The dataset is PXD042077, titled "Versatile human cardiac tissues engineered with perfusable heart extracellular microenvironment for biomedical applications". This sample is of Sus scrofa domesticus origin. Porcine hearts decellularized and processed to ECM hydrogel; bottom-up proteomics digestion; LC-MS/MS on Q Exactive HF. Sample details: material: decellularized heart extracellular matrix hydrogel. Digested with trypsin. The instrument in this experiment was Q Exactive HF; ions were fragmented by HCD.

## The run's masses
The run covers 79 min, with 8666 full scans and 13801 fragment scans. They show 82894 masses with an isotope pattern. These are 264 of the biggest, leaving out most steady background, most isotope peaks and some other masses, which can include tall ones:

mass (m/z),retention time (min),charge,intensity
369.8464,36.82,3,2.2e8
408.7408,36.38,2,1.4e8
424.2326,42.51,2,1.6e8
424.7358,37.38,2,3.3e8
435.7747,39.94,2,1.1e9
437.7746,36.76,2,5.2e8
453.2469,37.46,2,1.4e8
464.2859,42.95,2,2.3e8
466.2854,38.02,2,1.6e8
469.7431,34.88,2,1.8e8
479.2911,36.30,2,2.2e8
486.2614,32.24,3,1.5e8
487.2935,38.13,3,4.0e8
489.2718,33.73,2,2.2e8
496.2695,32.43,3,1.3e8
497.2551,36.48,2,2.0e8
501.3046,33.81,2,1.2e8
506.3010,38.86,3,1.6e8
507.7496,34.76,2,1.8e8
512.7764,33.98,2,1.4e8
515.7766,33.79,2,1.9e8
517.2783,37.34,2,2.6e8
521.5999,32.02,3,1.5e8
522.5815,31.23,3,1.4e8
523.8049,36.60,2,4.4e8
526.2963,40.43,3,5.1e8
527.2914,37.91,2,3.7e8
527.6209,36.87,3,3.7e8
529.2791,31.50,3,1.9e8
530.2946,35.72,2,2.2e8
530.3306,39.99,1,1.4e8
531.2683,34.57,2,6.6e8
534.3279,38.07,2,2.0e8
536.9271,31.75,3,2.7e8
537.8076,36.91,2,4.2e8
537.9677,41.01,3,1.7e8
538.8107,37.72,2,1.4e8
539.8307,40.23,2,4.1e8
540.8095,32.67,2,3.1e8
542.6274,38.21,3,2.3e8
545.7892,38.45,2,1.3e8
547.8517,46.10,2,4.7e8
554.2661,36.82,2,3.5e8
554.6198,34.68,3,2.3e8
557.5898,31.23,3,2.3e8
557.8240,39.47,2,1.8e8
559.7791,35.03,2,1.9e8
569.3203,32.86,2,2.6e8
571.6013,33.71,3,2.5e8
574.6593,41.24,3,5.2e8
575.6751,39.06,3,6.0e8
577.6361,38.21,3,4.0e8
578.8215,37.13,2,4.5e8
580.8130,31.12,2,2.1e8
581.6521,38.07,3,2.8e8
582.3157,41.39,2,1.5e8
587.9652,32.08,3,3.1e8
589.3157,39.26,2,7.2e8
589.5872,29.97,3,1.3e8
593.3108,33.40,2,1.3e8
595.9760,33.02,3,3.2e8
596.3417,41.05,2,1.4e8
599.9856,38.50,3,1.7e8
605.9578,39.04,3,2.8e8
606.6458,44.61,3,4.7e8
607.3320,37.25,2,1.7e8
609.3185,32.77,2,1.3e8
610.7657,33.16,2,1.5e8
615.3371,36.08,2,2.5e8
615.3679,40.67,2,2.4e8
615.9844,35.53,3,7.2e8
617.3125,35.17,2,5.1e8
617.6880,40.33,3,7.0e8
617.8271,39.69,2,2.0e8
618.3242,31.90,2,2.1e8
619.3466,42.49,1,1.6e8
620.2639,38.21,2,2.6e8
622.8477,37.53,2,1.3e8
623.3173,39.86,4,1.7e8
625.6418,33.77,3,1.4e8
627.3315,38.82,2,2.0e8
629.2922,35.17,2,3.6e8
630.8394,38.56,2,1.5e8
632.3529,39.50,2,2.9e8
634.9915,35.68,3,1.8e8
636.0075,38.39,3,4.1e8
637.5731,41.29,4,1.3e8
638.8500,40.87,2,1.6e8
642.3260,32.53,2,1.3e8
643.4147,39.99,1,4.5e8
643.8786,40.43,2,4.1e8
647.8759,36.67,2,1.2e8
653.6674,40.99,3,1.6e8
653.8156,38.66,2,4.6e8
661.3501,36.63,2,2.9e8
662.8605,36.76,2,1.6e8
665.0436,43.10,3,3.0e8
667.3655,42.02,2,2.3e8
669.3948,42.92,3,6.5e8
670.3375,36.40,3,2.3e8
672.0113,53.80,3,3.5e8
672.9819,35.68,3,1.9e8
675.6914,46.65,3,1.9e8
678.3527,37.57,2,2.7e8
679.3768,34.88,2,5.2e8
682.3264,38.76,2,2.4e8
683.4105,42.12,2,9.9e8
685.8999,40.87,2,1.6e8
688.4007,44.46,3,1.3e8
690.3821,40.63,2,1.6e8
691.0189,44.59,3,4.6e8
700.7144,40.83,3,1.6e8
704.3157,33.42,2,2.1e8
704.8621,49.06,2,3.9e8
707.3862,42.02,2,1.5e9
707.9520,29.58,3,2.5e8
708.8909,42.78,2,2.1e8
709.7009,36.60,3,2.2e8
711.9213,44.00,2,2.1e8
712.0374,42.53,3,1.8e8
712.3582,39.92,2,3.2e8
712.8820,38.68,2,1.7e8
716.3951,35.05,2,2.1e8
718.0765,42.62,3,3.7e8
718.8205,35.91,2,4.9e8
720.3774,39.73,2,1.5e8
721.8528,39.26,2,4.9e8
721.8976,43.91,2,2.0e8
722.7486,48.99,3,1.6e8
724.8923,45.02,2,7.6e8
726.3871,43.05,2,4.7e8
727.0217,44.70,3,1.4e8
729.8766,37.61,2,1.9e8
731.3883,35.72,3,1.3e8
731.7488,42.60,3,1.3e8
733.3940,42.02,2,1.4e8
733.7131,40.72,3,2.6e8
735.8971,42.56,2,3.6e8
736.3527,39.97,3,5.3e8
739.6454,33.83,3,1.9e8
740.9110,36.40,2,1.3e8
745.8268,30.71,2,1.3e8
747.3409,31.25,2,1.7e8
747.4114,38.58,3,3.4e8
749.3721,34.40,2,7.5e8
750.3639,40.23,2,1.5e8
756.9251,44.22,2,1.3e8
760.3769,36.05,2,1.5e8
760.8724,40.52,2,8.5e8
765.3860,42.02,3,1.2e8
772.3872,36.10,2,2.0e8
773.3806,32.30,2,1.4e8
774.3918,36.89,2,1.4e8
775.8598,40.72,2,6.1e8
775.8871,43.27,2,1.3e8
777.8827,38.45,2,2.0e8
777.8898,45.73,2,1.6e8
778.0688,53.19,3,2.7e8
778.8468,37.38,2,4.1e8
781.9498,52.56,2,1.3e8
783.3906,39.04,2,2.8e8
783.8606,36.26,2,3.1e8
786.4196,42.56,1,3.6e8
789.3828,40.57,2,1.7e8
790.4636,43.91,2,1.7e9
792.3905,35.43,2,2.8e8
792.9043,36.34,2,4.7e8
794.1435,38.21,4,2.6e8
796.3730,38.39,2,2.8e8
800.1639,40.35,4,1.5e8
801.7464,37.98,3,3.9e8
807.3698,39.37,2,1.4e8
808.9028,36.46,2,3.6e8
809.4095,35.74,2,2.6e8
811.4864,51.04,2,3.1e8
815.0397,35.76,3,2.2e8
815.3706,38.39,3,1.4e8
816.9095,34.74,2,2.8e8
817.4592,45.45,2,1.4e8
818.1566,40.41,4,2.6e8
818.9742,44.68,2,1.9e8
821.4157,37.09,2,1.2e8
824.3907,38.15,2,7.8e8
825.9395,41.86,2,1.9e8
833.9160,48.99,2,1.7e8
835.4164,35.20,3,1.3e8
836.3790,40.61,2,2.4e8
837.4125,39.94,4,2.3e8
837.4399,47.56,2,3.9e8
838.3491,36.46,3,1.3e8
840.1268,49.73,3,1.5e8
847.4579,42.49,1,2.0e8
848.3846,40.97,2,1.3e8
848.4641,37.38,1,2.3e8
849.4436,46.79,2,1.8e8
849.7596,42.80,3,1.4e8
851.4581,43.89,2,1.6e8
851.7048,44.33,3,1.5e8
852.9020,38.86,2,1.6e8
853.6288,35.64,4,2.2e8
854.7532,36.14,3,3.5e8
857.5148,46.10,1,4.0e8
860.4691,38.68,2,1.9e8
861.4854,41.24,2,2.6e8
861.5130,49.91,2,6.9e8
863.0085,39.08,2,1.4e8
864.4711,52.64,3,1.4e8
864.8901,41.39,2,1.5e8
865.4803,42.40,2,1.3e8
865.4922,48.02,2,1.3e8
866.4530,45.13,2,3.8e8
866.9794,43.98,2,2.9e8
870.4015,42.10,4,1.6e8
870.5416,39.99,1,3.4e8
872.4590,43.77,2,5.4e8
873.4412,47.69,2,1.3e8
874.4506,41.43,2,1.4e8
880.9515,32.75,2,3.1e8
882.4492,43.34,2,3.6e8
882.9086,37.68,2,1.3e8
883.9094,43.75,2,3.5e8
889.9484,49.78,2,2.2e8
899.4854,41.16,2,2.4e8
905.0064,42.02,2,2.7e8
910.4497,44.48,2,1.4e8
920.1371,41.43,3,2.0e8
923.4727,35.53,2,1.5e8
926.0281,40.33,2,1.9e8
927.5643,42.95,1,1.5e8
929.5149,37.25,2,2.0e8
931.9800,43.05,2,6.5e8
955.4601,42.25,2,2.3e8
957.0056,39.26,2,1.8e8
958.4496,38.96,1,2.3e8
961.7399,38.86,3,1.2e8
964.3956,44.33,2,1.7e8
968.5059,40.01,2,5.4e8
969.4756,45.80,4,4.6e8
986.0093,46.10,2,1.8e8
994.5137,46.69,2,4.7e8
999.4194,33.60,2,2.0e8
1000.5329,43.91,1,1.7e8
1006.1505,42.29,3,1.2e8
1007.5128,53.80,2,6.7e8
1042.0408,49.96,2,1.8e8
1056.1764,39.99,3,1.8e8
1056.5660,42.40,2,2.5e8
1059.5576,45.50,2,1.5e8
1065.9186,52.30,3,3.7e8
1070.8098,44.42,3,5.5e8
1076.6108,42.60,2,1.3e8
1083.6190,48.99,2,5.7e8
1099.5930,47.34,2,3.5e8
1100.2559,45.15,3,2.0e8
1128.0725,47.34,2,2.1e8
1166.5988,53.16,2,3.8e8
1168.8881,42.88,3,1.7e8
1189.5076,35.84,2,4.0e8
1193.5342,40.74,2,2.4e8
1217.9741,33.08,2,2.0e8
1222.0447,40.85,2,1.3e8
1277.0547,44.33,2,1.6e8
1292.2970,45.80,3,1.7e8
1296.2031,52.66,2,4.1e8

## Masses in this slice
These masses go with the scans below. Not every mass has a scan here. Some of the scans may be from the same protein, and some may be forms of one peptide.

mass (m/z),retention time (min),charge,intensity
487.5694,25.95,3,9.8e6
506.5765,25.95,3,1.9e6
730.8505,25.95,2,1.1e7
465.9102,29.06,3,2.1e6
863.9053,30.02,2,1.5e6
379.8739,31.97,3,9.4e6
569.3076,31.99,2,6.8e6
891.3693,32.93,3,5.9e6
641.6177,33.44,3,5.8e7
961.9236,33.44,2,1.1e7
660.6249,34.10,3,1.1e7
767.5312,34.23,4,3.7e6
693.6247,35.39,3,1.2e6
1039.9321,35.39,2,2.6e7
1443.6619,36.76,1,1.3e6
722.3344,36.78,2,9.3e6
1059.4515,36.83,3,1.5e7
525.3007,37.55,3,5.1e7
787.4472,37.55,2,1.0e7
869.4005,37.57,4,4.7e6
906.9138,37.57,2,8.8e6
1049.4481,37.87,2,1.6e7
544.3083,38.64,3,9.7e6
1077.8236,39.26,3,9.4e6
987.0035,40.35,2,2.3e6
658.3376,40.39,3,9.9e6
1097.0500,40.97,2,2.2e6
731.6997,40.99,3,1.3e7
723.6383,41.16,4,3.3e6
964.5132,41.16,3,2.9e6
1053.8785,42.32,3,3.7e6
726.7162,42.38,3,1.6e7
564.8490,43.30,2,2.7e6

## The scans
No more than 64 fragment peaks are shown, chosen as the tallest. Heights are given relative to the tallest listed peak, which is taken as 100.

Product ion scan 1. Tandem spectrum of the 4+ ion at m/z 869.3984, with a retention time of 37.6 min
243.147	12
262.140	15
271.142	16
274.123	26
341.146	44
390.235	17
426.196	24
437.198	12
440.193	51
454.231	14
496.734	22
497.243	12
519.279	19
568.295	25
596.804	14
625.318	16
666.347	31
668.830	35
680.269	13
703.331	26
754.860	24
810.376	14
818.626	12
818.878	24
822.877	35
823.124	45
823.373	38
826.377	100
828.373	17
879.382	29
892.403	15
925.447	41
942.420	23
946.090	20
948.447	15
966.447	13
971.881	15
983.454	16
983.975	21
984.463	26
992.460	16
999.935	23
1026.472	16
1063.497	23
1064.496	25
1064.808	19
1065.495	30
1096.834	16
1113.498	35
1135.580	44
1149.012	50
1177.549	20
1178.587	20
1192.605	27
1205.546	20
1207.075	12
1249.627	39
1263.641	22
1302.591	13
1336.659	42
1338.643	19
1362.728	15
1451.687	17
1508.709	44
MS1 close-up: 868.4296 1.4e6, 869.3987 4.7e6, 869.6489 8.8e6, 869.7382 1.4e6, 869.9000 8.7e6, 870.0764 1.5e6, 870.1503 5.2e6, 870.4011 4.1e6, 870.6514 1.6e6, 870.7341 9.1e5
Best candidate: VSPNELC(+57.02)AGHLAGGIDSC(+57.02)QGDSGGPLVC(+57.02)FEKDK (0.99)
Protein: Plasminogen (PLG, P06867)
Peak labels: {"262.140": "y2", "274.123": "int. LC(+57.02)", "341.146": "int. PNE", "390.235": "y3", "454.231": "int. PNEL", "519.279": "y4", "568.295": "y9++", "596.804": "y10++", "625.318": "y11++", "666.347": "y5", "668.830": "y12++", "754.860": "y14++", "810.376": "y15-NH3++", "818.878": "y15++", "822.877": "y31++++", "823.124": "y31++++ isotope", "823.373": "y31++++ 2nd isotope", "826.377": "y6", "892.403": "y26+++", "925.447": "y7", "942.420": "y17++", "983.454": "y28+++", "999.935": "y18++", "1026.472": "y29+++", "1064.496": "y30+++", "1065.495": "b10", "1096.834": "y31+++", "1113.498": "b22++", "1135.580": "y9", "1149.012": "y22++", "1192.605": "y10", "1205.546": "y23++", "1249.627": "y11", "1302.591": "y25++", "1336.659": "y12", "1451.687": "y13", "1508.709": "y14"}

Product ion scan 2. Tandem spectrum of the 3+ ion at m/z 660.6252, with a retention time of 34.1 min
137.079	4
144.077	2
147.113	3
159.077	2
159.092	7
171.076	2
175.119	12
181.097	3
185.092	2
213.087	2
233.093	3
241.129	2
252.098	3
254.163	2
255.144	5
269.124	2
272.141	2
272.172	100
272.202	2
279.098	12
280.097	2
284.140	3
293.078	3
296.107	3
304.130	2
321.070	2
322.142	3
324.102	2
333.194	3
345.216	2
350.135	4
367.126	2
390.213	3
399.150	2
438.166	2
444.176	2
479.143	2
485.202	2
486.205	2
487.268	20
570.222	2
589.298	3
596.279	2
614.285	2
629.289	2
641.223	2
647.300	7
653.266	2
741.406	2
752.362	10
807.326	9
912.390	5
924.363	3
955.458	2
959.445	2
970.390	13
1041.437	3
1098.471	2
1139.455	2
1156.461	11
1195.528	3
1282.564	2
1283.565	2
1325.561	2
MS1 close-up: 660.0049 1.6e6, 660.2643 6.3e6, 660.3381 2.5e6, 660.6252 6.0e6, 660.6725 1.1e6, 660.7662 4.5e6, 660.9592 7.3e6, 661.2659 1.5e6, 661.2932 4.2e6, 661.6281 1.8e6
Best candidate: (+57.02)-NPDADKSPWC(+57.02)YTTDPR (0.65)
Protein: Plasminogen (PLG, P06867), if the peptide is right
Peak labels: {"144.077": "a1", "159.092": "Imm-W", "175.119": "y1", "185.092": "int. SP", "213.087": "int. PD", "241.129": "a2", "252.098": "b2-NH3", "254.163": "y2-H2O", "255.144": "y2-NH3", "269.124": "b2", "272.172": "y2", "284.140": "int. PW", "296.107": "int. C(+57.02)Y-CO", "324.102": "int. C(+57.02)Y", "367.126": "b3-NH3", "399.150": "int. PDAD", "438.166": "b4-NH3", "444.176": "int. PWC(+57.02)", "570.222": "b5", "589.298": "y5", "614.285": "int. PDADKS", "752.362": "y6", "912.390": "y7", "1098.471": "y8", "1195.528": "y9", "1282.564": "y10", "1283.565": "y10 isotope"}

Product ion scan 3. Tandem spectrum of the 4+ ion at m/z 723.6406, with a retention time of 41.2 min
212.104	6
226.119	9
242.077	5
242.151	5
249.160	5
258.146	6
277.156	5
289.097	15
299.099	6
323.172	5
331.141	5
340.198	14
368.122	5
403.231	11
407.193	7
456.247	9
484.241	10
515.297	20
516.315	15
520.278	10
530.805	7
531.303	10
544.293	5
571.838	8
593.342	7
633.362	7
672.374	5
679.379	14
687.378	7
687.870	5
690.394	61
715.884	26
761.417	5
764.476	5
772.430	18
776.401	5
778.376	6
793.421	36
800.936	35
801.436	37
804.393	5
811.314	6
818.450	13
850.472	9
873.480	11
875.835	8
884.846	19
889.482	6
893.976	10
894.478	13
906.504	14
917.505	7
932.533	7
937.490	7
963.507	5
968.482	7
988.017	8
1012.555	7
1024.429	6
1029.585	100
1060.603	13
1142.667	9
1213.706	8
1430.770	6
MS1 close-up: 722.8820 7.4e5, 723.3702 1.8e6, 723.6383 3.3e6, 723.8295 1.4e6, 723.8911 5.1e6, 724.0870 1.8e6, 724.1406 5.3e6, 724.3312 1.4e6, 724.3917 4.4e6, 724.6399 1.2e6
Best candidate: DKYILQGVTSWGLGC(+57.02)ALPNKPGVYVR (0.99)
Protein: Plasminogen (PLG, P06867)
Peak labels: {"212.104": "int. PN", "226.119": "b2-H2O", "242.151": "int. LQ", "249.160": "int. YI-CO", "258.146": "int. GVT", "277.156": "int. YI", "289.097": "int. GC(+57.02)A", "331.141": "int. SWG", "340.198": "int. PNK", "407.193": "b3", "515.297": "y9++", "520.278": "b4", "544.293": "b10-H2O++", "571.838": "y10++", "593.342": "y5", "633.362": "b5", "687.378": "y12++", "690.394": "y6", "715.884": "y13++", "761.417": "b6", "772.430": "y14++", "800.936": "y15++", "801.436": "y15++ isotope", "818.450": "b7", "893.976": "y16++", "894.478": "y16++ isotope", "917.505": "b8", "932.533": "y8", "937.490": "y17++", "988.017": "y18++", "1012.555": "y9-NH3", "1029.585": "y9", "1142.667": "y10", "1213.706": "y11", "1430.770": "y13"}

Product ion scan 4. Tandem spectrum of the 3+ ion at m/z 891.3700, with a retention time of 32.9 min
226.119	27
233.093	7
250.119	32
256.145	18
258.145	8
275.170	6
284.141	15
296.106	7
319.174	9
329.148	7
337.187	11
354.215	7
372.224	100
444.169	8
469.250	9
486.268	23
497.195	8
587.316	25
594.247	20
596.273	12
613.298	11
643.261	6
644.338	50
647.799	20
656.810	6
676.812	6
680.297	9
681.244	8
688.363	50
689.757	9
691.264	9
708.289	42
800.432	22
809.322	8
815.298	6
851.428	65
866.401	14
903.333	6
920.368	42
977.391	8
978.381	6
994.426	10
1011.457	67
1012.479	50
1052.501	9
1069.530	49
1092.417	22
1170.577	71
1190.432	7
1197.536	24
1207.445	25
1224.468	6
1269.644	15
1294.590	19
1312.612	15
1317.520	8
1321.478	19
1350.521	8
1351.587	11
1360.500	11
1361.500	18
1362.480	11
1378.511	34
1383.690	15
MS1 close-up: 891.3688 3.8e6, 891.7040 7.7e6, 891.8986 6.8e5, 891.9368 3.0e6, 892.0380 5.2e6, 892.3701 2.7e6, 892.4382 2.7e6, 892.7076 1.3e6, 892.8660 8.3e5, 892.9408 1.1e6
Best candidate: NYC(+57.02)RNPDGDDNGPWC(+57.02)YTTNPQK (0.99)
Protein: Plasminogen (PLG, P06867)
Peak labels: {"226.119": "int. PQ", "250.119": "a2", "256.145": "int. PW-CO", "258.145": "y2-NH3", "275.170": "y2", "284.141": "int. PW", "354.215": "y3-H2O", "372.224": "y3", "444.169": "int. PWC(+57.02)", "486.268": "y4", "587.316": "y5", "594.247": "b4", "647.799": "y10++", "680.297": "a5", "681.244": "b12-NH3++", "688.363": "y6", "689.757": "b12++", "691.264": "b5-NH3", "708.289": "b5", "851.428": "y7", "920.368": "b7", "977.391": "b8", "994.426": "y8-NH3", "1011.457": "y8", "1092.417": "b9", "1197.536": "y9", "1207.445": "b10", "1294.590": "y10", "1321.478": "b11", "1350.521": "a12", "1360.500": "b12-H2O", "1361.500": "b12-H2O isotope", "1378.511": "b12"}

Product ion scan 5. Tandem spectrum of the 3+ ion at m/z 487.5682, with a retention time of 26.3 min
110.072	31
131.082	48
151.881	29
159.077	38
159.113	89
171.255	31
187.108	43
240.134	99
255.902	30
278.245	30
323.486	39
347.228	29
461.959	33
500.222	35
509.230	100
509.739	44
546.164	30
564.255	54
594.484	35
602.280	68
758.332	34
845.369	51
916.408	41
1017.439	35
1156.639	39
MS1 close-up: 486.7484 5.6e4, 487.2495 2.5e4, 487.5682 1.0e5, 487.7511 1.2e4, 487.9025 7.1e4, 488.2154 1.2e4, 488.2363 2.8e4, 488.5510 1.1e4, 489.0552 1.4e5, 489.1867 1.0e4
Best candidate: GTVSVTASGHTC(+57.02)QR (0.99)
Protein: Plasminogen (PLG, P06867)
Peak labels: {"110.072": "Imm-H", "131.082": "a2", "159.077": "b2", "159.113": "int. VS-CO", "187.108": "int. VS", "240.134": "b3-H2O", "500.222": "y9-H2O++", "509.230": "y9++", "564.255": "y4", "602.280": "y11++", "758.332": "y6", "845.369": "y7", "916.408": "y8", "1017.439": "y9"}

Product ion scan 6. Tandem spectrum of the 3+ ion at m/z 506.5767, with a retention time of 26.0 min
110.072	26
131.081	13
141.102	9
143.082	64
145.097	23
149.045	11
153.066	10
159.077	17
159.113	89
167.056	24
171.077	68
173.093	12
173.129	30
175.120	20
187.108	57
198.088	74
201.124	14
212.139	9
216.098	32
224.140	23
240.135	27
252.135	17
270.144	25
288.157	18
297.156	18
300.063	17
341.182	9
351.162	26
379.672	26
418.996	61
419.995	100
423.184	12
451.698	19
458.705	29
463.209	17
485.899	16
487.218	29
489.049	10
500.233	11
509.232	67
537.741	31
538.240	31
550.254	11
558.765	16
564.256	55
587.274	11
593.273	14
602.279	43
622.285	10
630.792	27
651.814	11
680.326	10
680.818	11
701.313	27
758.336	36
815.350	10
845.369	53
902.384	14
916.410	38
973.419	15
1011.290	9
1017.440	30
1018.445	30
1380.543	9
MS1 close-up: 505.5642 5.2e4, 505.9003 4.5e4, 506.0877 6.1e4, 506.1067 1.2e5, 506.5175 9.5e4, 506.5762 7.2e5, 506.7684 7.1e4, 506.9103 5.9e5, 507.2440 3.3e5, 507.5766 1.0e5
Best candidate: no confident match

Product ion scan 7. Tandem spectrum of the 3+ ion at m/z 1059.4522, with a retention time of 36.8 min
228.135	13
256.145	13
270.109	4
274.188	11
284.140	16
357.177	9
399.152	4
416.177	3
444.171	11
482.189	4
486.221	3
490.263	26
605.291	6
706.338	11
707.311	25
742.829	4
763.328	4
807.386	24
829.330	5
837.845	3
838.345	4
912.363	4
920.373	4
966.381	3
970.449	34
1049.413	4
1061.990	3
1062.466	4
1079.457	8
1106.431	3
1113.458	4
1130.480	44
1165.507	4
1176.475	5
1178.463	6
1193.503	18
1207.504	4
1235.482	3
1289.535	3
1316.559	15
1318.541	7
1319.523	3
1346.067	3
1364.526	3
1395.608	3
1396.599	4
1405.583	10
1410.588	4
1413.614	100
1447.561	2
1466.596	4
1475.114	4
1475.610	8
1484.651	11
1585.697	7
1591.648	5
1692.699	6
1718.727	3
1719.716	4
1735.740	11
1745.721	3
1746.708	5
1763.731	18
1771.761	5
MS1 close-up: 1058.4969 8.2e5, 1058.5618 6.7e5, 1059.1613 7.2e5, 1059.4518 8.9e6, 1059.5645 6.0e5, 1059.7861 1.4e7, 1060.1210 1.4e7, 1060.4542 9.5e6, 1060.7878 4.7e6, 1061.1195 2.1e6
Best candidate: NLEENYC(+57.02)RNPDGETAPWC(+57.02)YTTDSEVR (0.99)
Protein: Plasminogen (PLG, P06867)
Peak labels: {"228.135": "b2", "256.145": "int. PW-CO", "270.109": "int. PDG", "274.188": "y2", "284.140": "int. PW", "357.177": "b3", "399.152": "int. PDGE", "444.171": "int. PWC(+57.02)", "486.221": "b4", "490.263": "y4", "605.291": "y5", "706.338": "y6", "707.311": "y11++", "742.829": "y12++", "763.328": "b6", "807.386": "y7", "837.845": "b14-H2O++", "838.345": "b14-NH3++", "970.449": "y8", "1079.457": "b8", "1113.458": "y9-NH3", "1130.480": "y9", "1165.507": "a9", "1176.475": "b9-NH3", "1193.503": "b9", "1207.504": "y20++", "1316.559": "y10", "1346.067": "y22++", "1395.608": "y11-H2O", "1396.599": "y11-NH3", "1405.583": "b11", "1410.588": "y23++", "1413.614": "y11", "1466.596": "y24-NH3++", "1475.114": "y24++", "1475.610": "y24++ isotope", "1484.651": "y12", "1585.697": "y13", "1591.648": "b13", "1692.699": "b14", "1735.740": "a15", "1745.721": "b15-H2O", "1746.708": "b15-NH3", "1763.731": "b15", "1771.761": "y15"}

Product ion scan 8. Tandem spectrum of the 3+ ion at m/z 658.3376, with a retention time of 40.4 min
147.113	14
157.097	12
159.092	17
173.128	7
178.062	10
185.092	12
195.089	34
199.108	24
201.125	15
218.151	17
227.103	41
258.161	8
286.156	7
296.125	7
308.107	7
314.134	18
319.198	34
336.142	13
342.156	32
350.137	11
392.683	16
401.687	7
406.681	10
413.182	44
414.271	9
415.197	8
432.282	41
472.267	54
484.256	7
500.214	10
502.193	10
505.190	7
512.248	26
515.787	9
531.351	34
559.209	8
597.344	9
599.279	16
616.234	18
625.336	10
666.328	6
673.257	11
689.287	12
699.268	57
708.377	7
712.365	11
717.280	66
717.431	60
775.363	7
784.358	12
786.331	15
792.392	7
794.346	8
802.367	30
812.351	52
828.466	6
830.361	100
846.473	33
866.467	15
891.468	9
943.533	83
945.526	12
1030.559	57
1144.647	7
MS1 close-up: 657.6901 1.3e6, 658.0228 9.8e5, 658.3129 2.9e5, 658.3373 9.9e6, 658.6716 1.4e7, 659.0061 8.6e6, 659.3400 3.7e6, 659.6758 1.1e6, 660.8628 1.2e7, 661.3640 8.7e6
Best candidate: GHFC(+57.02)GGTLISPEWVLTAK (0.99)
Protein: Plasminogen (PLG, P06867)
Peak labels: {"147.113": "y1", "157.097": "int. SP-CO", "159.092": "Imm-W", "185.092": "int. SP", "195.089": "b2", "199.108": "int. PE-CO", "201.125": "y2-NH3", "218.151": "y2", "227.103": "int. PE", "258.161": "int. WV-CO", "286.156": "int. WV", "296.125": "int. SPE-H2O", "308.107": "int. FC(+57.02)", "314.134": "int. SPE", "319.198": "y3", "342.156": "b3", "350.137": "b7-H2O++", "406.681": "b8-H2O++", "413.182": "int. PEW", "414.271": "y4-H2O", "415.197": "int. EWV", "432.282": "y4", "472.267": "y8++", "500.214": "int. SPEW", "502.193": "b4", "512.248": "int. PEWV", "515.787": "y9++", "531.351": "y5", "559.209": "b5", "616.234": "b6", "625.336": "int. PEWVL", "689.287": "a7", "699.268": "b7-H2O", "717.280": "b7", "717.431": "y6", "802.367": "a8", "812.351": "b8-H2O", "828.466": "y7-H2O", "830.361": "b8", "846.473": "y7", "943.533": "y8", "1030.559": "y9"}

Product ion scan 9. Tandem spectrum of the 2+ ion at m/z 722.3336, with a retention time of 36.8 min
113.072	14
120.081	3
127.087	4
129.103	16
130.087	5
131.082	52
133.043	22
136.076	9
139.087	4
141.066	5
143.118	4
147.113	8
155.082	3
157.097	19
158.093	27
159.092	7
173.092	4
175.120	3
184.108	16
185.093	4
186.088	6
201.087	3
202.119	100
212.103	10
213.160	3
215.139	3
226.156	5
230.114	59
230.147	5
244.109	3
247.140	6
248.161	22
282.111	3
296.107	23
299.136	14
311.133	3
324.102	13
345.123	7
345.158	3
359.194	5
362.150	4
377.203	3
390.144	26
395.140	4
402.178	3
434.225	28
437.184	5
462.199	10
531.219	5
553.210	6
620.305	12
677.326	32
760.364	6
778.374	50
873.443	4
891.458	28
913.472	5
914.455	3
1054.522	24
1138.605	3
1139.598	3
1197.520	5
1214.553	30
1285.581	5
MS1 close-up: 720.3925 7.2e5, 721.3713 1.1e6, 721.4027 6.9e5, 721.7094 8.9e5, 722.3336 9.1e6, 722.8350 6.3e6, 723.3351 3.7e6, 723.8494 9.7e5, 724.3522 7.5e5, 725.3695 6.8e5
Best candidate: (+57.02)-TAC(+57.02)YITGWGETK (0.85)
Protein: Plasminogen (PLG, P06867)
Peak labels: {"129.103": "y1-H2O", "130.087": "y1-NH3", "131.082": "a1", "133.043": "Imm-C(cam)", "136.076": "Imm-Y", "147.113": "y1", "159.092": "Imm-W", "202.119": "a2", "212.103": "b2-H2O", "215.139": "int. IT", "230.114": "b2", "230.147": "y2-H2O", "244.109": "int. GW", "248.161": "y2", "296.107": "int. C(+57.02)Y-CO", "324.102": "int. C(+57.02)Y", "345.158": "int. TGW", "359.194": "y3-H2O", "362.150": "a3", "377.203": "y3", "390.144": "b3", "395.140": "int. AC(+57.02)Y", "402.178": "int. TGWG", "434.225": "y4", "437.184": "int. C(+57.02)YI", "553.210": "b4", "620.305": "y5", "677.326": "y6", "760.364": "y7-H2O", "778.374": "y7", "873.443": "y8-H2O", "891.458": "y8", "1054.522": "y9", "1197.520": "y10-NH3", "1214.553": "y10", "1285.581": "y11"}

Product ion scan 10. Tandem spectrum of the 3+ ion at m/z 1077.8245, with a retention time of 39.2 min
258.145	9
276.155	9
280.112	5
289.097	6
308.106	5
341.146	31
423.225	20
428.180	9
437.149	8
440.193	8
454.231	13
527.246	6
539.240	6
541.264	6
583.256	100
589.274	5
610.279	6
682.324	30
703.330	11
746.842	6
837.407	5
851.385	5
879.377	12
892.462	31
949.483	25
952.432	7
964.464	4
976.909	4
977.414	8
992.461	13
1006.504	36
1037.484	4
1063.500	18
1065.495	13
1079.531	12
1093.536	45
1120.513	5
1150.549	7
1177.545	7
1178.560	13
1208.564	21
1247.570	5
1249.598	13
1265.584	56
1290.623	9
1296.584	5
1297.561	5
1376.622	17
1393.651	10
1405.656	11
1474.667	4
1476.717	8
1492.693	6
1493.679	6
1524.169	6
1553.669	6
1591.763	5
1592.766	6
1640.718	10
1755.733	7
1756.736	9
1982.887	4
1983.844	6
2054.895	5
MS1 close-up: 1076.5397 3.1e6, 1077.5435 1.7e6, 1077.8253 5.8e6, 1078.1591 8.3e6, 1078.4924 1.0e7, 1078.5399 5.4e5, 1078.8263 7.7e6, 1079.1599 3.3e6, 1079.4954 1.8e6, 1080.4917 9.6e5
Relative to scan 1, the neutral mass is about 243.11 Da lighter. The peaks in common include scan 1's b10. Moved by the same mass: that scan's y5 to 423.225 (y3 here), y6 to 583.256 (y4 here), y7 to 682.324 (y5 here), y9 to 892.462 (y7 here), y10 to 949.483 (y8 here).
Best candidate: VSPNELC(+57.02)AGHLAGGIDSC(+57.02)QGDSGGPLVC(+57.02)FEK (0.99)
Protein: Plasminogen (PLG, P06867)
Peak labels: {"258.145": "y2-H2O", "276.155": "y2", "280.112": "int. C(+57.02)F-CO", "289.097": "int. C(+57.02)Q", "308.106": "int. C(+57.02)F", "341.146": "int. PNE", "423.225": "y3", "428.180": "int. SPNE", "437.149": "int. C(+57.02)FE", "454.231": "int. PNEL", "527.246": "b5", "583.256": "y4", "682.324": "y5", "892.462": "y7", "949.483": "y8", "1006.504": "y9", "1037.484": "a10", "1065.495": "b10", "1093.536": "y10", "1178.560": "b11", "1208.564": "y11", "1247.570": "y12-H2O", "1249.598": "b12", "1265.584": "y12", "1296.584": "y25++", "1376.622": "y13-NH3", "1393.651": "y13", "1474.667": "y28++", "1476.717": "b15", "1553.669": "y14", "1591.763": "b16", "1592.766": "b16 isotope", "1640.718": "y15", "1755.733": "y16", "1756.736": "y16 isotope", "1982.887": "y19"}

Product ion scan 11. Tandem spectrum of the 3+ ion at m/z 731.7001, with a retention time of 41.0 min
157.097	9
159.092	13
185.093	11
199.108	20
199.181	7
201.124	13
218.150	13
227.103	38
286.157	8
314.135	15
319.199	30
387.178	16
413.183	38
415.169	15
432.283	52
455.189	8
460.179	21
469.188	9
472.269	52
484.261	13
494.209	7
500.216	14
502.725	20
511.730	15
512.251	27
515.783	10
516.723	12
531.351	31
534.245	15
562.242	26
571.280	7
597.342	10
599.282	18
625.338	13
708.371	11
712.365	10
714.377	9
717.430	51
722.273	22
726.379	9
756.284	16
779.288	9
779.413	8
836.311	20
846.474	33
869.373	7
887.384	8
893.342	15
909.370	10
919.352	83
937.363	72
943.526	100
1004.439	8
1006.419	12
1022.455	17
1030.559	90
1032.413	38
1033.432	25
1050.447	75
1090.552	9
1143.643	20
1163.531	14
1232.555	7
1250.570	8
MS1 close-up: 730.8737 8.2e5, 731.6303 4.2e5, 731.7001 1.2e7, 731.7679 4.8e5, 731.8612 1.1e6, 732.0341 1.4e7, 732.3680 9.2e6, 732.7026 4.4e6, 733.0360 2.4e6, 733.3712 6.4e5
Relative to scan 8, the neutral mass is about 220.09 Da heavier. Recurring here: scan 8's y4, y5, y6, y7, y8, y8++, y9 and y9++. Shifted by that mass: that scan's b2 to 415.169 (b4 here), b3 to 562.242 (b5 here), b4 to 722.273 (b6 here), b5 to 779.288 (b7 here), b6 to 836.311 (b8 here).
Best candidate: YGGHFC(+57.02)GGTLISPEWVLTAK (0.99)
Protein: Plasminogen (PLG, P06867)
Peak labels: {"157.097": "int. SP-CO", "159.092": "Imm-W", "185.093": "int. SP", "199.108": "int. PE-CO", "201.124": "y2-NH3", "218.150": "y2", "227.103": "int. PE", "286.157": "int. WV", "314.135": "int. SPE", "319.199": "y3", "387.178": "a4", "413.183": "int. PEW", "415.169": "b4", "432.283": "y4", "460.179": "b9-H2O++", "469.188": "b9++", "472.269": "y8++", "500.216": "int. SPEW", "512.251": "int. PEWV", "515.783": "y9++", "516.723": "b10-H2O++", "531.351": "y5", "534.245": "a5", "562.242": "b5", "625.338": "int. PEWVL", "717.430": "y6", "722.273": "b6", "726.379": "int. PEWVLT", "779.288": "b7", "836.311": "b8", "846.474": "y7", "909.370": "a9", "919.352": "b9-H2O", "937.363": "b9", "943.526": "y8", "1022.455": "a10", "1030.559": "y9", "1050.447": "b10", "1143.643": "y10", "1163.531": "b11", "1232.555": "b12-H2O", "1250.570": "b12"}

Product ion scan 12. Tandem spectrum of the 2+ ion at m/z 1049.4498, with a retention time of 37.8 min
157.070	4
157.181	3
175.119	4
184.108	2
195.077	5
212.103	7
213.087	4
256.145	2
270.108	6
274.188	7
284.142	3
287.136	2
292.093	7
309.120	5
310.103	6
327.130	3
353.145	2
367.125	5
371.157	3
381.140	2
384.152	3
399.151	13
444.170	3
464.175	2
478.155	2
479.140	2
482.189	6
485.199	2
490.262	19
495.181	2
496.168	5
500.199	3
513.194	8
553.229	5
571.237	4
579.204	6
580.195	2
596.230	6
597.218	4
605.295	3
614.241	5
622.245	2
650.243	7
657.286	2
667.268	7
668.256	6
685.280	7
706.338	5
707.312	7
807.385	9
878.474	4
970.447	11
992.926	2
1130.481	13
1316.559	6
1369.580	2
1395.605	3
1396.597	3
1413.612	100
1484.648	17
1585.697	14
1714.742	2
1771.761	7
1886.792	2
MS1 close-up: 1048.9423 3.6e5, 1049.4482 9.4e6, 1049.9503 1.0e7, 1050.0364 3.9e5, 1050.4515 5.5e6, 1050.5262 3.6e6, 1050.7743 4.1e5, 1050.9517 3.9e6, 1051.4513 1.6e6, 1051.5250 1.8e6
Relative to scan 7, this peptide measures about 1078.45 Da lighter. Shared peaks include scan 7's y8, y9, y10, y11, y11++, y12, y13 and y15. Shifted by that mass: scan 7's b11 to 327.130 (b3 here), b13 to 513.194 (b5 here), b14 to 614.241 (b6 here), b15 to 685.280 (b7 here).
Best candidate: NPDGETAPWC(+57.02)YTTDSEVR (0.99)
Protein: Plasminogen (PLG, P06867)
Peak labels: {"175.119": "y1", "184.108": "a2", "195.077": "b2-NH3", "212.103": "b2", "213.087": "int. PD", "256.145": "int. PW-CO", "270.108": "int. PDG", "274.188": "y2", "284.142": "int. PW", "309.120": "b3-H2O", "310.103": "b3-NH3", "327.130": "b3", "367.125": "b4-NH3", "384.152": "b4", "399.151": "int. PDGE", "444.170": "int. PWC(+57.02)", "485.199": "a5", "490.262": "y4", "495.181": "b5-H2O", "496.168": "b5-NH3", "500.199": "int. PDGET", "513.194": "b5", "571.237": "int. PDGETA", "596.230": "b6-H2O", "597.218": "b6-NH3", "605.295": "y5", "614.241": "b6", "657.286": "a7", "667.268": "b7-H2O", "668.256": "b7-NH3", "685.280": "b7", "706.338": "y6", "707.312": "y11++", "807.385": "y7", "970.447": "y8", "1130.481": "y9", "1316.559": "y10", "1395.605": "y11-H2O", "1396.597": "y11-NH3", "1413.612": "y11", "1484.648": "y12", "1585.697": "y13", "1714.742": "y14", "1771.761": "y15", "1886.792": "y16"}

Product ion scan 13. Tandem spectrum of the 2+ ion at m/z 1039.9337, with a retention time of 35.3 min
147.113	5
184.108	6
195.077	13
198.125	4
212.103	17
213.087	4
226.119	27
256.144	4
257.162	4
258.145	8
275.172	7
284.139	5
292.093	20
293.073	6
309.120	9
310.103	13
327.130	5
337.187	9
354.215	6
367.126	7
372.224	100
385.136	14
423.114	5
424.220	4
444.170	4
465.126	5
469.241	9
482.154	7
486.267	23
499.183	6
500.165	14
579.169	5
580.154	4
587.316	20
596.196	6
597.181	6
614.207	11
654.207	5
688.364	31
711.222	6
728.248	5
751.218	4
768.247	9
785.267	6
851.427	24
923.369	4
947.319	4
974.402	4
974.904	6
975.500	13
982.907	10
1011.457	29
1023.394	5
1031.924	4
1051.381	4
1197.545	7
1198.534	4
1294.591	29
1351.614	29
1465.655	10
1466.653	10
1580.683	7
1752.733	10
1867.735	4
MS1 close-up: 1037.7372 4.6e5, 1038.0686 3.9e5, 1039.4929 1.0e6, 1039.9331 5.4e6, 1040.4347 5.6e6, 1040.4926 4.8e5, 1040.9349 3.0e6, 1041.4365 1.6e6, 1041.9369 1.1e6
Compared with scan 4, this peptide measures about 593.24 Da lighter. Shared peaks include scan 4's y3, y4, y5, y6, y7, y8, y9 and y10. Moved by the same mass: scan 4's b7 to 327.130 (b3 here), b9 to 499.183 (b5 here), b10 to 614.207 (b6 here), b11 to 728.248 (b7 here), b12 to 785.267 (b8 here).
Best candidate: NPDGDDNGPWC(+57.02)YTTNPQK (0.99)
Protein: Plasminogen (PLG, P06867)
Peak labels: {"147.113": "y1", "184.108": "a2", "195.077": "b2-NH3", "198.125": "int. PQ-CO", "212.103": "b2", "213.087": "int. PD", "226.119": "int. PQ", "256.144": "int. PW-CO", "257.162": "y2-H2O", "258.145": "y2-NH3", "275.172": "y2", "284.139": "int. PW", "309.120": "b3-H2O", "310.103": "b3-NH3", "327.130": "b3", "354.215": "y3-H2O", "367.126": "b4-NH3", "372.224": "y3", "385.136": "int. PDGD", "444.170": "int. PWC(+57.02)", "469.241": "y4-NH3", "482.154": "b5-NH3", "486.267": "y4", "499.183": "b5", "500.165": "int. PDGDD", "587.316": "y5", "596.196": "b6-H2O", "597.181": "b6-NH3", "614.207": "b6", "688.364": "y6", "711.222": "b7-NH3", "728.248": "b7", "768.247": "b8-NH3", "785.267": "b8", "851.427": "y7", "974.402": "y17-NH3++", "974.904": "y17-NH3++ isotope", "982.907": "y17++", "1011.457": "y8", "1051.381": "b10-NH3", "1197.545": "y9", "1294.591": "y10", "1351.614": "y11", "1465.655": "y12", "1466.653": "y12 isotope", "1580.683": "y13", "1752.733": "y15"}

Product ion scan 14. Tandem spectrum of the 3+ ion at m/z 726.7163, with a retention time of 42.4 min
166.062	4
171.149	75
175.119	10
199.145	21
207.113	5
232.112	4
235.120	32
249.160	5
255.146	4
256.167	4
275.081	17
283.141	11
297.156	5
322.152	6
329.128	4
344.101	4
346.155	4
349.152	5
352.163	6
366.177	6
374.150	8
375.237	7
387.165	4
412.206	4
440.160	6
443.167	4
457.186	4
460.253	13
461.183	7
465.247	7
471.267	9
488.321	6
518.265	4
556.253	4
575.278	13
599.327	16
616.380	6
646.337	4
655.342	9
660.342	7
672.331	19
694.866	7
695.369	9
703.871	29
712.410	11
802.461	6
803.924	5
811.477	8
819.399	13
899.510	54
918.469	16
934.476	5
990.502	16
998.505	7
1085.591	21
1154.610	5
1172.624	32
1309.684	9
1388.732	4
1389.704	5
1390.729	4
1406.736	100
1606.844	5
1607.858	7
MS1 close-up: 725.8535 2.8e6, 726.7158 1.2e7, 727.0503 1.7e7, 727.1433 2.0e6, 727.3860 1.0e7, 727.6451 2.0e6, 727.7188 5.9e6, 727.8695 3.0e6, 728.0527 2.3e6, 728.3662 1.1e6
Best candidate: VVGGC(+57.02)VSIPHSWPWQISLR (0.99)
Protein: Plasminogen (PLG, P06867)
Peak labels: {"171.149": "a2", "175.119": "y1", "199.145": "b2", "235.120": "int. PH", "256.167": "b3", "275.081": "int. GGC(+57.02)", "322.152": "int. PHS", "374.150": "int. VGGC(+57.02)", "375.237": "y3", "488.321": "y4", "616.380": "y5", "646.337": "y10-H2O++", "655.342": "y10++", "694.866": "y11-H2O++", "695.369": "y11-H2O++ isotope", "703.871": "y11++", "802.461": "y6", "803.924": "y13++", "899.510": "y7", "990.502": "y17++", "1085.591": "y8", "1154.610": "y9-H2O", "1172.624": "y9", "1309.684": "y10", "1388.732": "y11-H2O", "1389.704": "y11-NH3", "1406.736": "y11", "1606.844": "y13", "1607.858": "y13 isotope"}

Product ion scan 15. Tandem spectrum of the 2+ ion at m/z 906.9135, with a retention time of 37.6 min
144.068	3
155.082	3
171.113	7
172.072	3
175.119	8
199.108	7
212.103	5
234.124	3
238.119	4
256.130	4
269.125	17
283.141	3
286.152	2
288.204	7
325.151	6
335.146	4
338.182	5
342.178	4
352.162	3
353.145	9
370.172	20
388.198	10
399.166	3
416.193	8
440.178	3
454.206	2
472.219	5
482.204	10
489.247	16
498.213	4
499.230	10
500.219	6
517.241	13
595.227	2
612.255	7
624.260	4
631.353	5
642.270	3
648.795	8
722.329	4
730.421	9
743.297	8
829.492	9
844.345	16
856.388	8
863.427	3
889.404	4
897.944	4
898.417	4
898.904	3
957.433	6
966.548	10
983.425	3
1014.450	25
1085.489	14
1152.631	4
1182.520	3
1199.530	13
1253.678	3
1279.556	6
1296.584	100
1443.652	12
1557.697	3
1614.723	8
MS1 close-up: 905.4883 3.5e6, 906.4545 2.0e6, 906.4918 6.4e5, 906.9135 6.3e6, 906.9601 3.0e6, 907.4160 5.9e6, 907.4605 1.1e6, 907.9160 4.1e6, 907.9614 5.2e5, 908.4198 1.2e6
Best candidate: TPGNFPNAGLTMNYC(+57.02)R (0.99)
Protein: Plasminogen (PLG, P06867)
Peak labels: {"155.082": "int. PG", "171.113": "a2", "172.072": "int. GN", "175.119": "y1", "199.108": "b2", "212.103": "int. PN", "238.119": "b3-H2O", "256.130": "b3", "269.125": "int. PGN", "283.141": "int. PNA", "335.146": "y2", "342.178": "a4", "352.162": "b4-H2O", "353.145": "b4-NH3", "370.172": "b4", "416.193": "int. PGNF", "489.247": "a5", "498.213": "y3", "499.230": "b5-H2O", "500.219": "b5-NH3", "517.241": "b5", "595.227": "y4-NH3", "612.255": "y4", "648.795": "y11++", "722.329": "y12++", "743.297": "y5", "844.345": "y6", "856.388": "b9", "957.433": "y7", "1014.450": "y8", "1085.489": "y9", "1199.530": "y10", "1279.556": "y11-NH3", "1296.584": "y11", "1443.652": "y12", "1557.697": "y13", "1614.723": "y14"}

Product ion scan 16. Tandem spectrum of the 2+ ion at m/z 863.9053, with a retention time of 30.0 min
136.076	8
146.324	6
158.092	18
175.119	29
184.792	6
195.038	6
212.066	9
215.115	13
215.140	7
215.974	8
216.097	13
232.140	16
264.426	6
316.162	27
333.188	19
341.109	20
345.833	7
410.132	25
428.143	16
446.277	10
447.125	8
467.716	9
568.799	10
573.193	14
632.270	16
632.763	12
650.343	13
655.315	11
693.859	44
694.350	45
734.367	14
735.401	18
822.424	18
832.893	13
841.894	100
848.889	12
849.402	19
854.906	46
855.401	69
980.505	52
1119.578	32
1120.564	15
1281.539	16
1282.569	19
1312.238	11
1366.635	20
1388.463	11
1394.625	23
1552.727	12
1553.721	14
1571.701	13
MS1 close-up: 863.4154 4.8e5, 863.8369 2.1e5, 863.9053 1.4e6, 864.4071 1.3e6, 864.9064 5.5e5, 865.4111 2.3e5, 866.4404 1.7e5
Best candidate: GN(-17.03)GESYRGTSSTTITGR (0.70)
Protein: Plasminogen (PLG, P06867), if the peptide is right
Peak labels: {"136.076": "Imm-Y", "158.092": "y1-NH3", "175.119": "y1", "195.038": "b3-NH3", "212.066": "b3", "215.115": "y2-NH3", "215.140": "int. TI", "232.140": "y2", "316.162": "y3-NH3", "333.188": "y3", "341.109": "b4", "410.132": "b5-H2O", "428.143": "b5", "446.277": "y4", "568.799": "y11++", "573.193": "b6-H2O", "632.270": "b13-H2O++", "632.763": "b13-NH3++", "650.343": "y12++", "693.859": "y13++", "735.401": "y7", "822.424": "y8", "854.906": "precursor-H2O++", "855.401": "precursor-NH3++", "980.505": "y10", "1119.578": "y11-NH3", "1281.539": "b13", "1366.635": "a14", "1394.625": "b14"}

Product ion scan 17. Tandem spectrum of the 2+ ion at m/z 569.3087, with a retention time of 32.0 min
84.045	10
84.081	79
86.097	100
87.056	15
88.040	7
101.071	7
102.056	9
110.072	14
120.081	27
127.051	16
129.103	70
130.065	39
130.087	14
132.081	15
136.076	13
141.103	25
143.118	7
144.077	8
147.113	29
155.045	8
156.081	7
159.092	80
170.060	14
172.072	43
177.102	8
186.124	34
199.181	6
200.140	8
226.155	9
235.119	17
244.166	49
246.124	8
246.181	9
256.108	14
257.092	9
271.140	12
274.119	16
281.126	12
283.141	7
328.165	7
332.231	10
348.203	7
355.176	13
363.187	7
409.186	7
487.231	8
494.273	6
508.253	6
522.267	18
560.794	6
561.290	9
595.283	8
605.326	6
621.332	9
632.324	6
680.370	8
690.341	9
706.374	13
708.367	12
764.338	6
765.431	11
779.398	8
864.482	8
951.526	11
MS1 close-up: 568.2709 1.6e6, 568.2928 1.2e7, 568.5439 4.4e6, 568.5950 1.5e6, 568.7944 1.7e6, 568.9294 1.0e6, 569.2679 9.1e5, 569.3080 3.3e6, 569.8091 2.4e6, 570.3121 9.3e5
Best candidate: WSVSSPHIPK (0.99)
Protein: Plasminogen (PLG, P06867)
Peak labels: {"84.081": "Imm-K-NH3", "86.097": "Imm-L/I", "110.072": "Imm-H", "129.103": "y1-H2O", "130.087": "y1-NH3", "147.113": "y1", "159.092": "Imm-W", "226.155": "y2-H2O", "244.166": "y2", "246.124": "a2", "256.108": "b2-H2O", "274.119": "b2", "348.203": "int. PHI", "355.176": "b3-H2O", "409.186": "int. SSPH", "560.794": "precursor-NH3++", "765.431": "y7", "951.526": "y9"}

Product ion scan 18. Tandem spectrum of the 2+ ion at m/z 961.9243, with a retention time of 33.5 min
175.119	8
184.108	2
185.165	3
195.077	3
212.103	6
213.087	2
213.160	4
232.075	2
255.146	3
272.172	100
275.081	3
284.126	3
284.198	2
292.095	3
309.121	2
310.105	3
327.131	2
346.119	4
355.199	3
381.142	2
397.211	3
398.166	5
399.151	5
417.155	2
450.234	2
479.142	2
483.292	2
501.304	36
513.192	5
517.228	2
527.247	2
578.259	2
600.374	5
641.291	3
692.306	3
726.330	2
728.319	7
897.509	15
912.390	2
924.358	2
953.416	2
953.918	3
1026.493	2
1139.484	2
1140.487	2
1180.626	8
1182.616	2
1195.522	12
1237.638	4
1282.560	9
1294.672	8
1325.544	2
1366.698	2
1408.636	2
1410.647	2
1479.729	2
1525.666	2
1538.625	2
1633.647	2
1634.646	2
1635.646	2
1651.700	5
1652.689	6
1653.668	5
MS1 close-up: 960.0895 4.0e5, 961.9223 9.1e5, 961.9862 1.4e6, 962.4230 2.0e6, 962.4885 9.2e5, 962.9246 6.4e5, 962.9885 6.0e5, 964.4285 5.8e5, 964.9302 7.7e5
Best candidate: NPDADKSPWC(+57.02)YTTDPR (0.99)
Protein: Plasminogen (PLG, P06867)
Peak labels: {"175.119": "y1", "184.108": "a2", "195.077": "b2-NH3", "212.103": "b2", "213.087": "int. PD", "255.146": "y2-NH3", "272.172": "y2", "284.126": "int. PDA", "309.121": "b3-H2O", "310.105": "b3-NH3", "327.131": "b3", "381.142": "b4-NH3", "398.166": "b4", "399.151": "int. PDAD", "513.192": "b5", "527.247": "int. PDADK", "641.291": "b6", "728.319": "b7", "912.390": "y7", "953.416": "precursor-NH3++", "953.918": "precursor-NH3++ isotope", "1195.522": "y9", "1282.560": "y10", "1410.647": "y11", "1525.666": "y12", "1633.647": "b14-H2O", "1634.646": "b14-NH3", "1635.646": "b14-NH3 isotope"}
Likely also present: VLAC(+57.02)NAGGPGEPAEVPGTVK [z=2] - b2 213.160, b3 284.198, y5 501.304, y6 600.374, y9 897.509, y12 1180.626, y13 1237.638, y14 1294.672

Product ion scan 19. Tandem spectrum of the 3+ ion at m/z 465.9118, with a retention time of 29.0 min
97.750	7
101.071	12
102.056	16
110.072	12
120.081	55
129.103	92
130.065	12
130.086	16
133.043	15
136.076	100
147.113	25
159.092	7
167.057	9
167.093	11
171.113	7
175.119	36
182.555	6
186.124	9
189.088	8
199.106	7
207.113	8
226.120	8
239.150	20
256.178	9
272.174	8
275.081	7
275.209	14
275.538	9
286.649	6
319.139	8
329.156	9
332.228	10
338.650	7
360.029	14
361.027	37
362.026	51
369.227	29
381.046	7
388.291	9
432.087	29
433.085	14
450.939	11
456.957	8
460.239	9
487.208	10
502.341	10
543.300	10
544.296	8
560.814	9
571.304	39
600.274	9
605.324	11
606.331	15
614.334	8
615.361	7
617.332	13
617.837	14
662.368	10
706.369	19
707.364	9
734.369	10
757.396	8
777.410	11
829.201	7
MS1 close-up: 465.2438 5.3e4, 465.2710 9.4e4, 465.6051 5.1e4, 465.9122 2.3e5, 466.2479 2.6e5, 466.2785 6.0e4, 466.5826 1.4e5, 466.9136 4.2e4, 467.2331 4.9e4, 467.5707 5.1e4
Best candidate: VRWEYC(+57.02)NLKK (0.99)
Protein: Plasminogen (PLG, P06867)
Peak labels: {"102.056": "Imm-E", "129.103": "y1-H2O", "130.086": "y1-NH3", "133.043": "Imm-C(cam)", "136.076": "Imm-Y", "147.113": "y1", "159.092": "Imm-W", "239.150": "b2-NH3", "256.178": "b2", "275.209": "y2", "388.291": "y3", "460.239": "precursor-NH3+++", "502.341": "y4", "571.304": "b4", "662.368": "y5", "706.369": "a5", "734.369": "b5"}

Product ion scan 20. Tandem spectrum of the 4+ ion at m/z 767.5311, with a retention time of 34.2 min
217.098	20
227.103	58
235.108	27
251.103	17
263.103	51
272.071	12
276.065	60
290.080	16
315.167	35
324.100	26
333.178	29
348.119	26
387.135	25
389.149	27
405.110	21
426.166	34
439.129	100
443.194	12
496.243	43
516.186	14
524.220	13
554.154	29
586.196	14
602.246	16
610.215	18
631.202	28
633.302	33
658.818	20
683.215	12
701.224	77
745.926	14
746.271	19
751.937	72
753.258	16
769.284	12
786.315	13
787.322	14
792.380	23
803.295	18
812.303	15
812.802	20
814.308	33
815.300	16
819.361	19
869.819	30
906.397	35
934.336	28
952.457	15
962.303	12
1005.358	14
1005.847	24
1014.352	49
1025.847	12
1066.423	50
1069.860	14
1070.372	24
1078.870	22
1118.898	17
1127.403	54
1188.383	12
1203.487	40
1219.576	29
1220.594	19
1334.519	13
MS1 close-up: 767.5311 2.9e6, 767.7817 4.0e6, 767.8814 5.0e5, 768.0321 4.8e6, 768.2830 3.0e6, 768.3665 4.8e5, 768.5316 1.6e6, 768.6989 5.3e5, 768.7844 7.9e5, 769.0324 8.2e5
Best candidate: FDYC(+57.02)DIPEC(+57.02)EDEC(+57.02)MHC(+57.02)SGEHYEGK (0.99)
Protein: Plasminogen (PLG, P06867)
Peak labels: {"227.103": "int. PE", "235.108": "a2", "263.103": "b2", "272.071": "int. EC(+57.02)-H2O", "276.065": "int. C(+57.02)D", "290.080": "int. EC(+57.02)", "315.167": "y3-H2O", "324.100": "int. YC(+57.02)", "333.178": "y3", "387.135": "int. PEC(+57.02)", "389.149": "int. C(+57.02)DI", "405.110": "int. C(+57.02)ED", "426.166": "b3", "439.129": "int. DYC(+57.02)", "496.243": "y4", "554.154": "int. DYC(+57.02)D", "586.196": "b4", "602.246": "y10++", "631.202": "int. PEC(+57.02)ED", "633.302": "y5", "683.215": "b5-H2O", "701.224": "b5", "751.937": "y18+++", "786.315": "a6", "803.295": "y13-H2O++", "812.303": "y13++", "812.802": "y13++ isotope", "814.308": "b6", "819.361": "y7", "869.819": "y14++", "906.397": "y8", "934.336": "y15++", "1005.358": "y16-H2O++", "1005.847": "y16-NH3++", "1014.352": "y16++", "1066.423": "y9", "1069.860": "y17-H2O++", "1070.372": "y17-NH3++", "1078.870": "y17++", "1118.898": "y18-NH3++", "1127.403": "y18++", "1203.487": "y10", "1334.519": "y11"}

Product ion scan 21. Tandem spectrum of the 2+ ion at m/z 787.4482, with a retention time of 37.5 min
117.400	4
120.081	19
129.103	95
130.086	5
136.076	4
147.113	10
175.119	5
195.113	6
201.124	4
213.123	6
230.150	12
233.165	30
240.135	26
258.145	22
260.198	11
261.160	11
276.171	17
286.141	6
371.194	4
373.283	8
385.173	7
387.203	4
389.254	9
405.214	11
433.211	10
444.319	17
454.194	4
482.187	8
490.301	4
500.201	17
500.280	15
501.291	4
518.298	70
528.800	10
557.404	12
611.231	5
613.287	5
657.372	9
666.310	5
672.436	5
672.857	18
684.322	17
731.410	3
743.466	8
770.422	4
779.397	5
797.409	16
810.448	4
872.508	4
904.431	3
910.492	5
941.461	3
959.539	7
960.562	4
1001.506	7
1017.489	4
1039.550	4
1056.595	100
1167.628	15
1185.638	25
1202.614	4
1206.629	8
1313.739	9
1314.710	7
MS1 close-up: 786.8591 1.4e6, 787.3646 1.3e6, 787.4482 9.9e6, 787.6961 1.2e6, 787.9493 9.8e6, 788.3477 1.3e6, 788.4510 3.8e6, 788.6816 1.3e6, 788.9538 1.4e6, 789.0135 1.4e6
Best candidate: LFKEPSEADIALLK (0.99)
Protein: Plasminogen (PLG, P06867)
Peak labels: {"120.081": "Imm-F", "129.103": "y1-H2O", "130.086": "y1-NH3", "147.113": "y1", "230.150": "int. KE-CO", "233.165": "a2", "240.135": "int. KE-H2O", "258.145": "int. KE", "260.198": "y2", "261.160": "b2", "276.171": "int. FK", "371.194": "int. ADIA", "373.283": "y3", "385.173": "int. PSEA", "387.203": "int. FKE-H2O", "389.254": "b3", "405.214": "int. FKE", "444.319": "y4", "490.301": "a4", "500.201": "int. PSEAD", "500.280": "b4-H2O", "518.298": "b4", "528.800": "y10++", "557.404": "y5", "613.287": "int. PSEADI", "657.372": "y12++", "672.436": "y6", "743.466": "y7", "872.508": "y8", "959.539": "y9", "1017.489": "b9", "1056.595": "y10", "1167.628": "y11-H2O", "1185.638": "y11", "1313.739": "y12", "1314.710": "b12"}

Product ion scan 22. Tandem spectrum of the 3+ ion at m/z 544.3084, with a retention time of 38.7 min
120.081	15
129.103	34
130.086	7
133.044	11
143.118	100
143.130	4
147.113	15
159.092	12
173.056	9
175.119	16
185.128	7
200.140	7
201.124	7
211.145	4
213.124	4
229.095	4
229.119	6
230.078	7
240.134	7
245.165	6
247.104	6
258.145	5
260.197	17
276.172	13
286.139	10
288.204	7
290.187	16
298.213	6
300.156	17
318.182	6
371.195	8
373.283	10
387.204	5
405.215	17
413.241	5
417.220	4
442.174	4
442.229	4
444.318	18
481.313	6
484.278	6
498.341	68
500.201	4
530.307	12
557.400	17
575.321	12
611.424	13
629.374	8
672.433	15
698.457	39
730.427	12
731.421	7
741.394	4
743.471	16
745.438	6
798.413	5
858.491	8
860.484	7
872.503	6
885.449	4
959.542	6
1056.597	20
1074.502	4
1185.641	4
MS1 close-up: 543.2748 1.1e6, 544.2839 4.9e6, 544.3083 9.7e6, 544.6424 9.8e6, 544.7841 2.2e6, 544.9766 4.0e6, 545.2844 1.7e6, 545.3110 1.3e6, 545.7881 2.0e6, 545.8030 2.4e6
Against scan 21, the neutral mass is about 57.02 Da heavier. Shared peaks include that scan's y4, y5, y6, y7, y8, y9, y10 and y11. Moved by the same mass: that scan's b2 to 318.182, b4 to 575.321, b9 to 1074.502.
Best candidate: (+57.02)-LFKEPSEADIALLK (0.70)
Protein: Plasminogen (PLG, P06867), if the peptide is right
Peak labels: {"120.081": "Imm-F", "129.103": "y1-H2O", "130.086": "y1-NH3", "143.118": "a1", "147.113": "y1", "185.128": "int. IA", "201.124": "int. DI-CO", "229.119": "int. DI", "240.134": "int. KE-H2O", "258.145": "int. KE", "260.197": "y2", "276.172": "int. FK", "290.187": "a2", "298.213": "int. IAL", "300.156": "int. ADI", "318.182": "b2", "371.195": "int. ADIA", "373.283": "y3", "387.204": "int. FKE-H2O", "405.215": "int. FKE", "413.241": "int. DIAL", "442.229": "int. KEPS", "444.318": "y4", "500.201": "int. PSEAD", "557.400": "y5", "575.321": "b4", "672.433": "y6", "741.394": "b6-H2O", "743.471": "y7", "872.503": "y8", "959.542": "y9", "1056.597": "y10", "1074.502": "b9", "1185.641": "y11"}

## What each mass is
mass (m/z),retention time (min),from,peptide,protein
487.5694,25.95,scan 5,GTVSVTASGHTC(+57.02)QR,PLG
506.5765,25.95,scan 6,unknown,-
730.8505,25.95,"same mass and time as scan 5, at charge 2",GTVSVTASGHTC(+57.02)QR,PLG
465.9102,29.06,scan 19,VRWEYC(+57.02)NLKK,PLG
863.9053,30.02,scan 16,GN(-17.03)GESYRGTSSTTITGR (uncertain),"PLG, if the peptide is right"
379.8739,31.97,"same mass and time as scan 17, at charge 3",WSVSSPHIPK,PLG
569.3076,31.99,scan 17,WSVSSPHIPK,PLG
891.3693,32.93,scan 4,NYC(+57.02)RNPDGDDNGPWC(+57.02)YTTNPQK,PLG
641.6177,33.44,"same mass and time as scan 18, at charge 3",NPDADKSPWC(+57.02)YTTDPR,PLG
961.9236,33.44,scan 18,NPDADKSPWC(+57.02)YTTDPR,PLG
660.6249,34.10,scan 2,(+57.02)-NPDADKSPWC(+57.02)YTTDPR (uncertain),"PLG, if the peptide is right"
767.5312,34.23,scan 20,FDYC(+57.02)DIPEC(+57.02)EDEC(+57.02)MHC(+57.02)SGEHYEGK,PLG
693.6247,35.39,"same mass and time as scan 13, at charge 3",NPDGDDNGPWC(+57.02)YTTNPQK,PLG
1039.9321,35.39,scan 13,NPDGDDNGPWC(+57.02)YTTNPQK,PLG
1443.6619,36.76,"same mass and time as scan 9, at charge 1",(+57.02)-TAC(+57.02)YITGWGETK,PLG
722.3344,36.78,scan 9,(+57.02)-TAC(+57.02)YITGWGETK,PLG
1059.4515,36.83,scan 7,NLEENYC(+57.02)RNPDGETAPWC(+57.02)YTTDSEVR,PLG
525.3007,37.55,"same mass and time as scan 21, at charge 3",LFKEPSEADIALLK,PLG
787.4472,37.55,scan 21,LFKEPSEADIALLK,PLG
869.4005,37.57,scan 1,VSPNELC(+57.02)AGHLAGGIDSC(+57.02)QGDSGGPLVC(+57.02)FEKDK,PLG
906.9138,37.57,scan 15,TPGNFPNAGLTMNYC(+57.02)R,PLG
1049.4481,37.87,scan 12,NPDGETAPWC(+57.02)YTTDSEVR,PLG
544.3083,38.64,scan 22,(+57.02)-LFKEPSEADIALLK (uncertain),"PLG, if the peptide is right"
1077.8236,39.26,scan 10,VSPNELC(+57.02)AGHLAGGIDSC(+57.02)QGDSGGPLVC(+57.02)FEK,PLG
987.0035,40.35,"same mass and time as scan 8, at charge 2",GHFC(+57.02)GGTLISPEWVLTAK,PLG
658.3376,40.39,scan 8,GHFC(+57.02)GGTLISPEWVLTAK,PLG
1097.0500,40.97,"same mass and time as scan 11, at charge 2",YGGHFC(+57.02)GGTLISPEWVLTAK,PLG
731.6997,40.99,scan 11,YGGHFC(+57.02)GGTLISPEWVLTAK,PLG
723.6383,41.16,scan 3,DKYILQGVTSWGLGC(+57.02)ALPNKPGVYVR,PLG
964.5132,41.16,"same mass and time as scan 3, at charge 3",DKYILQGVTSWGLGC(+57.02)ALPNKPGVYVR,PLG
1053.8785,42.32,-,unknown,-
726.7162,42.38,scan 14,VVGGC(+57.02)VSIPHSWPWQISLR,PLG
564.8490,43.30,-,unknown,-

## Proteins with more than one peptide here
- Scans 1, 3, 4, 5, 7, 8, 9, 10, 11, 12, 13, 14, 15, 17, 18, 19, 20 and 21: 18 peptides of Plasminogen (PLG, P06867). These scans cover residues 127-136, 173-196, 285-298, 318-343, 412-453, 528-549, 580-598, 601-620, 656-669, 696-707 and 738-794 of its 809 residues. Scans 2, 16 and 22 may belong here too.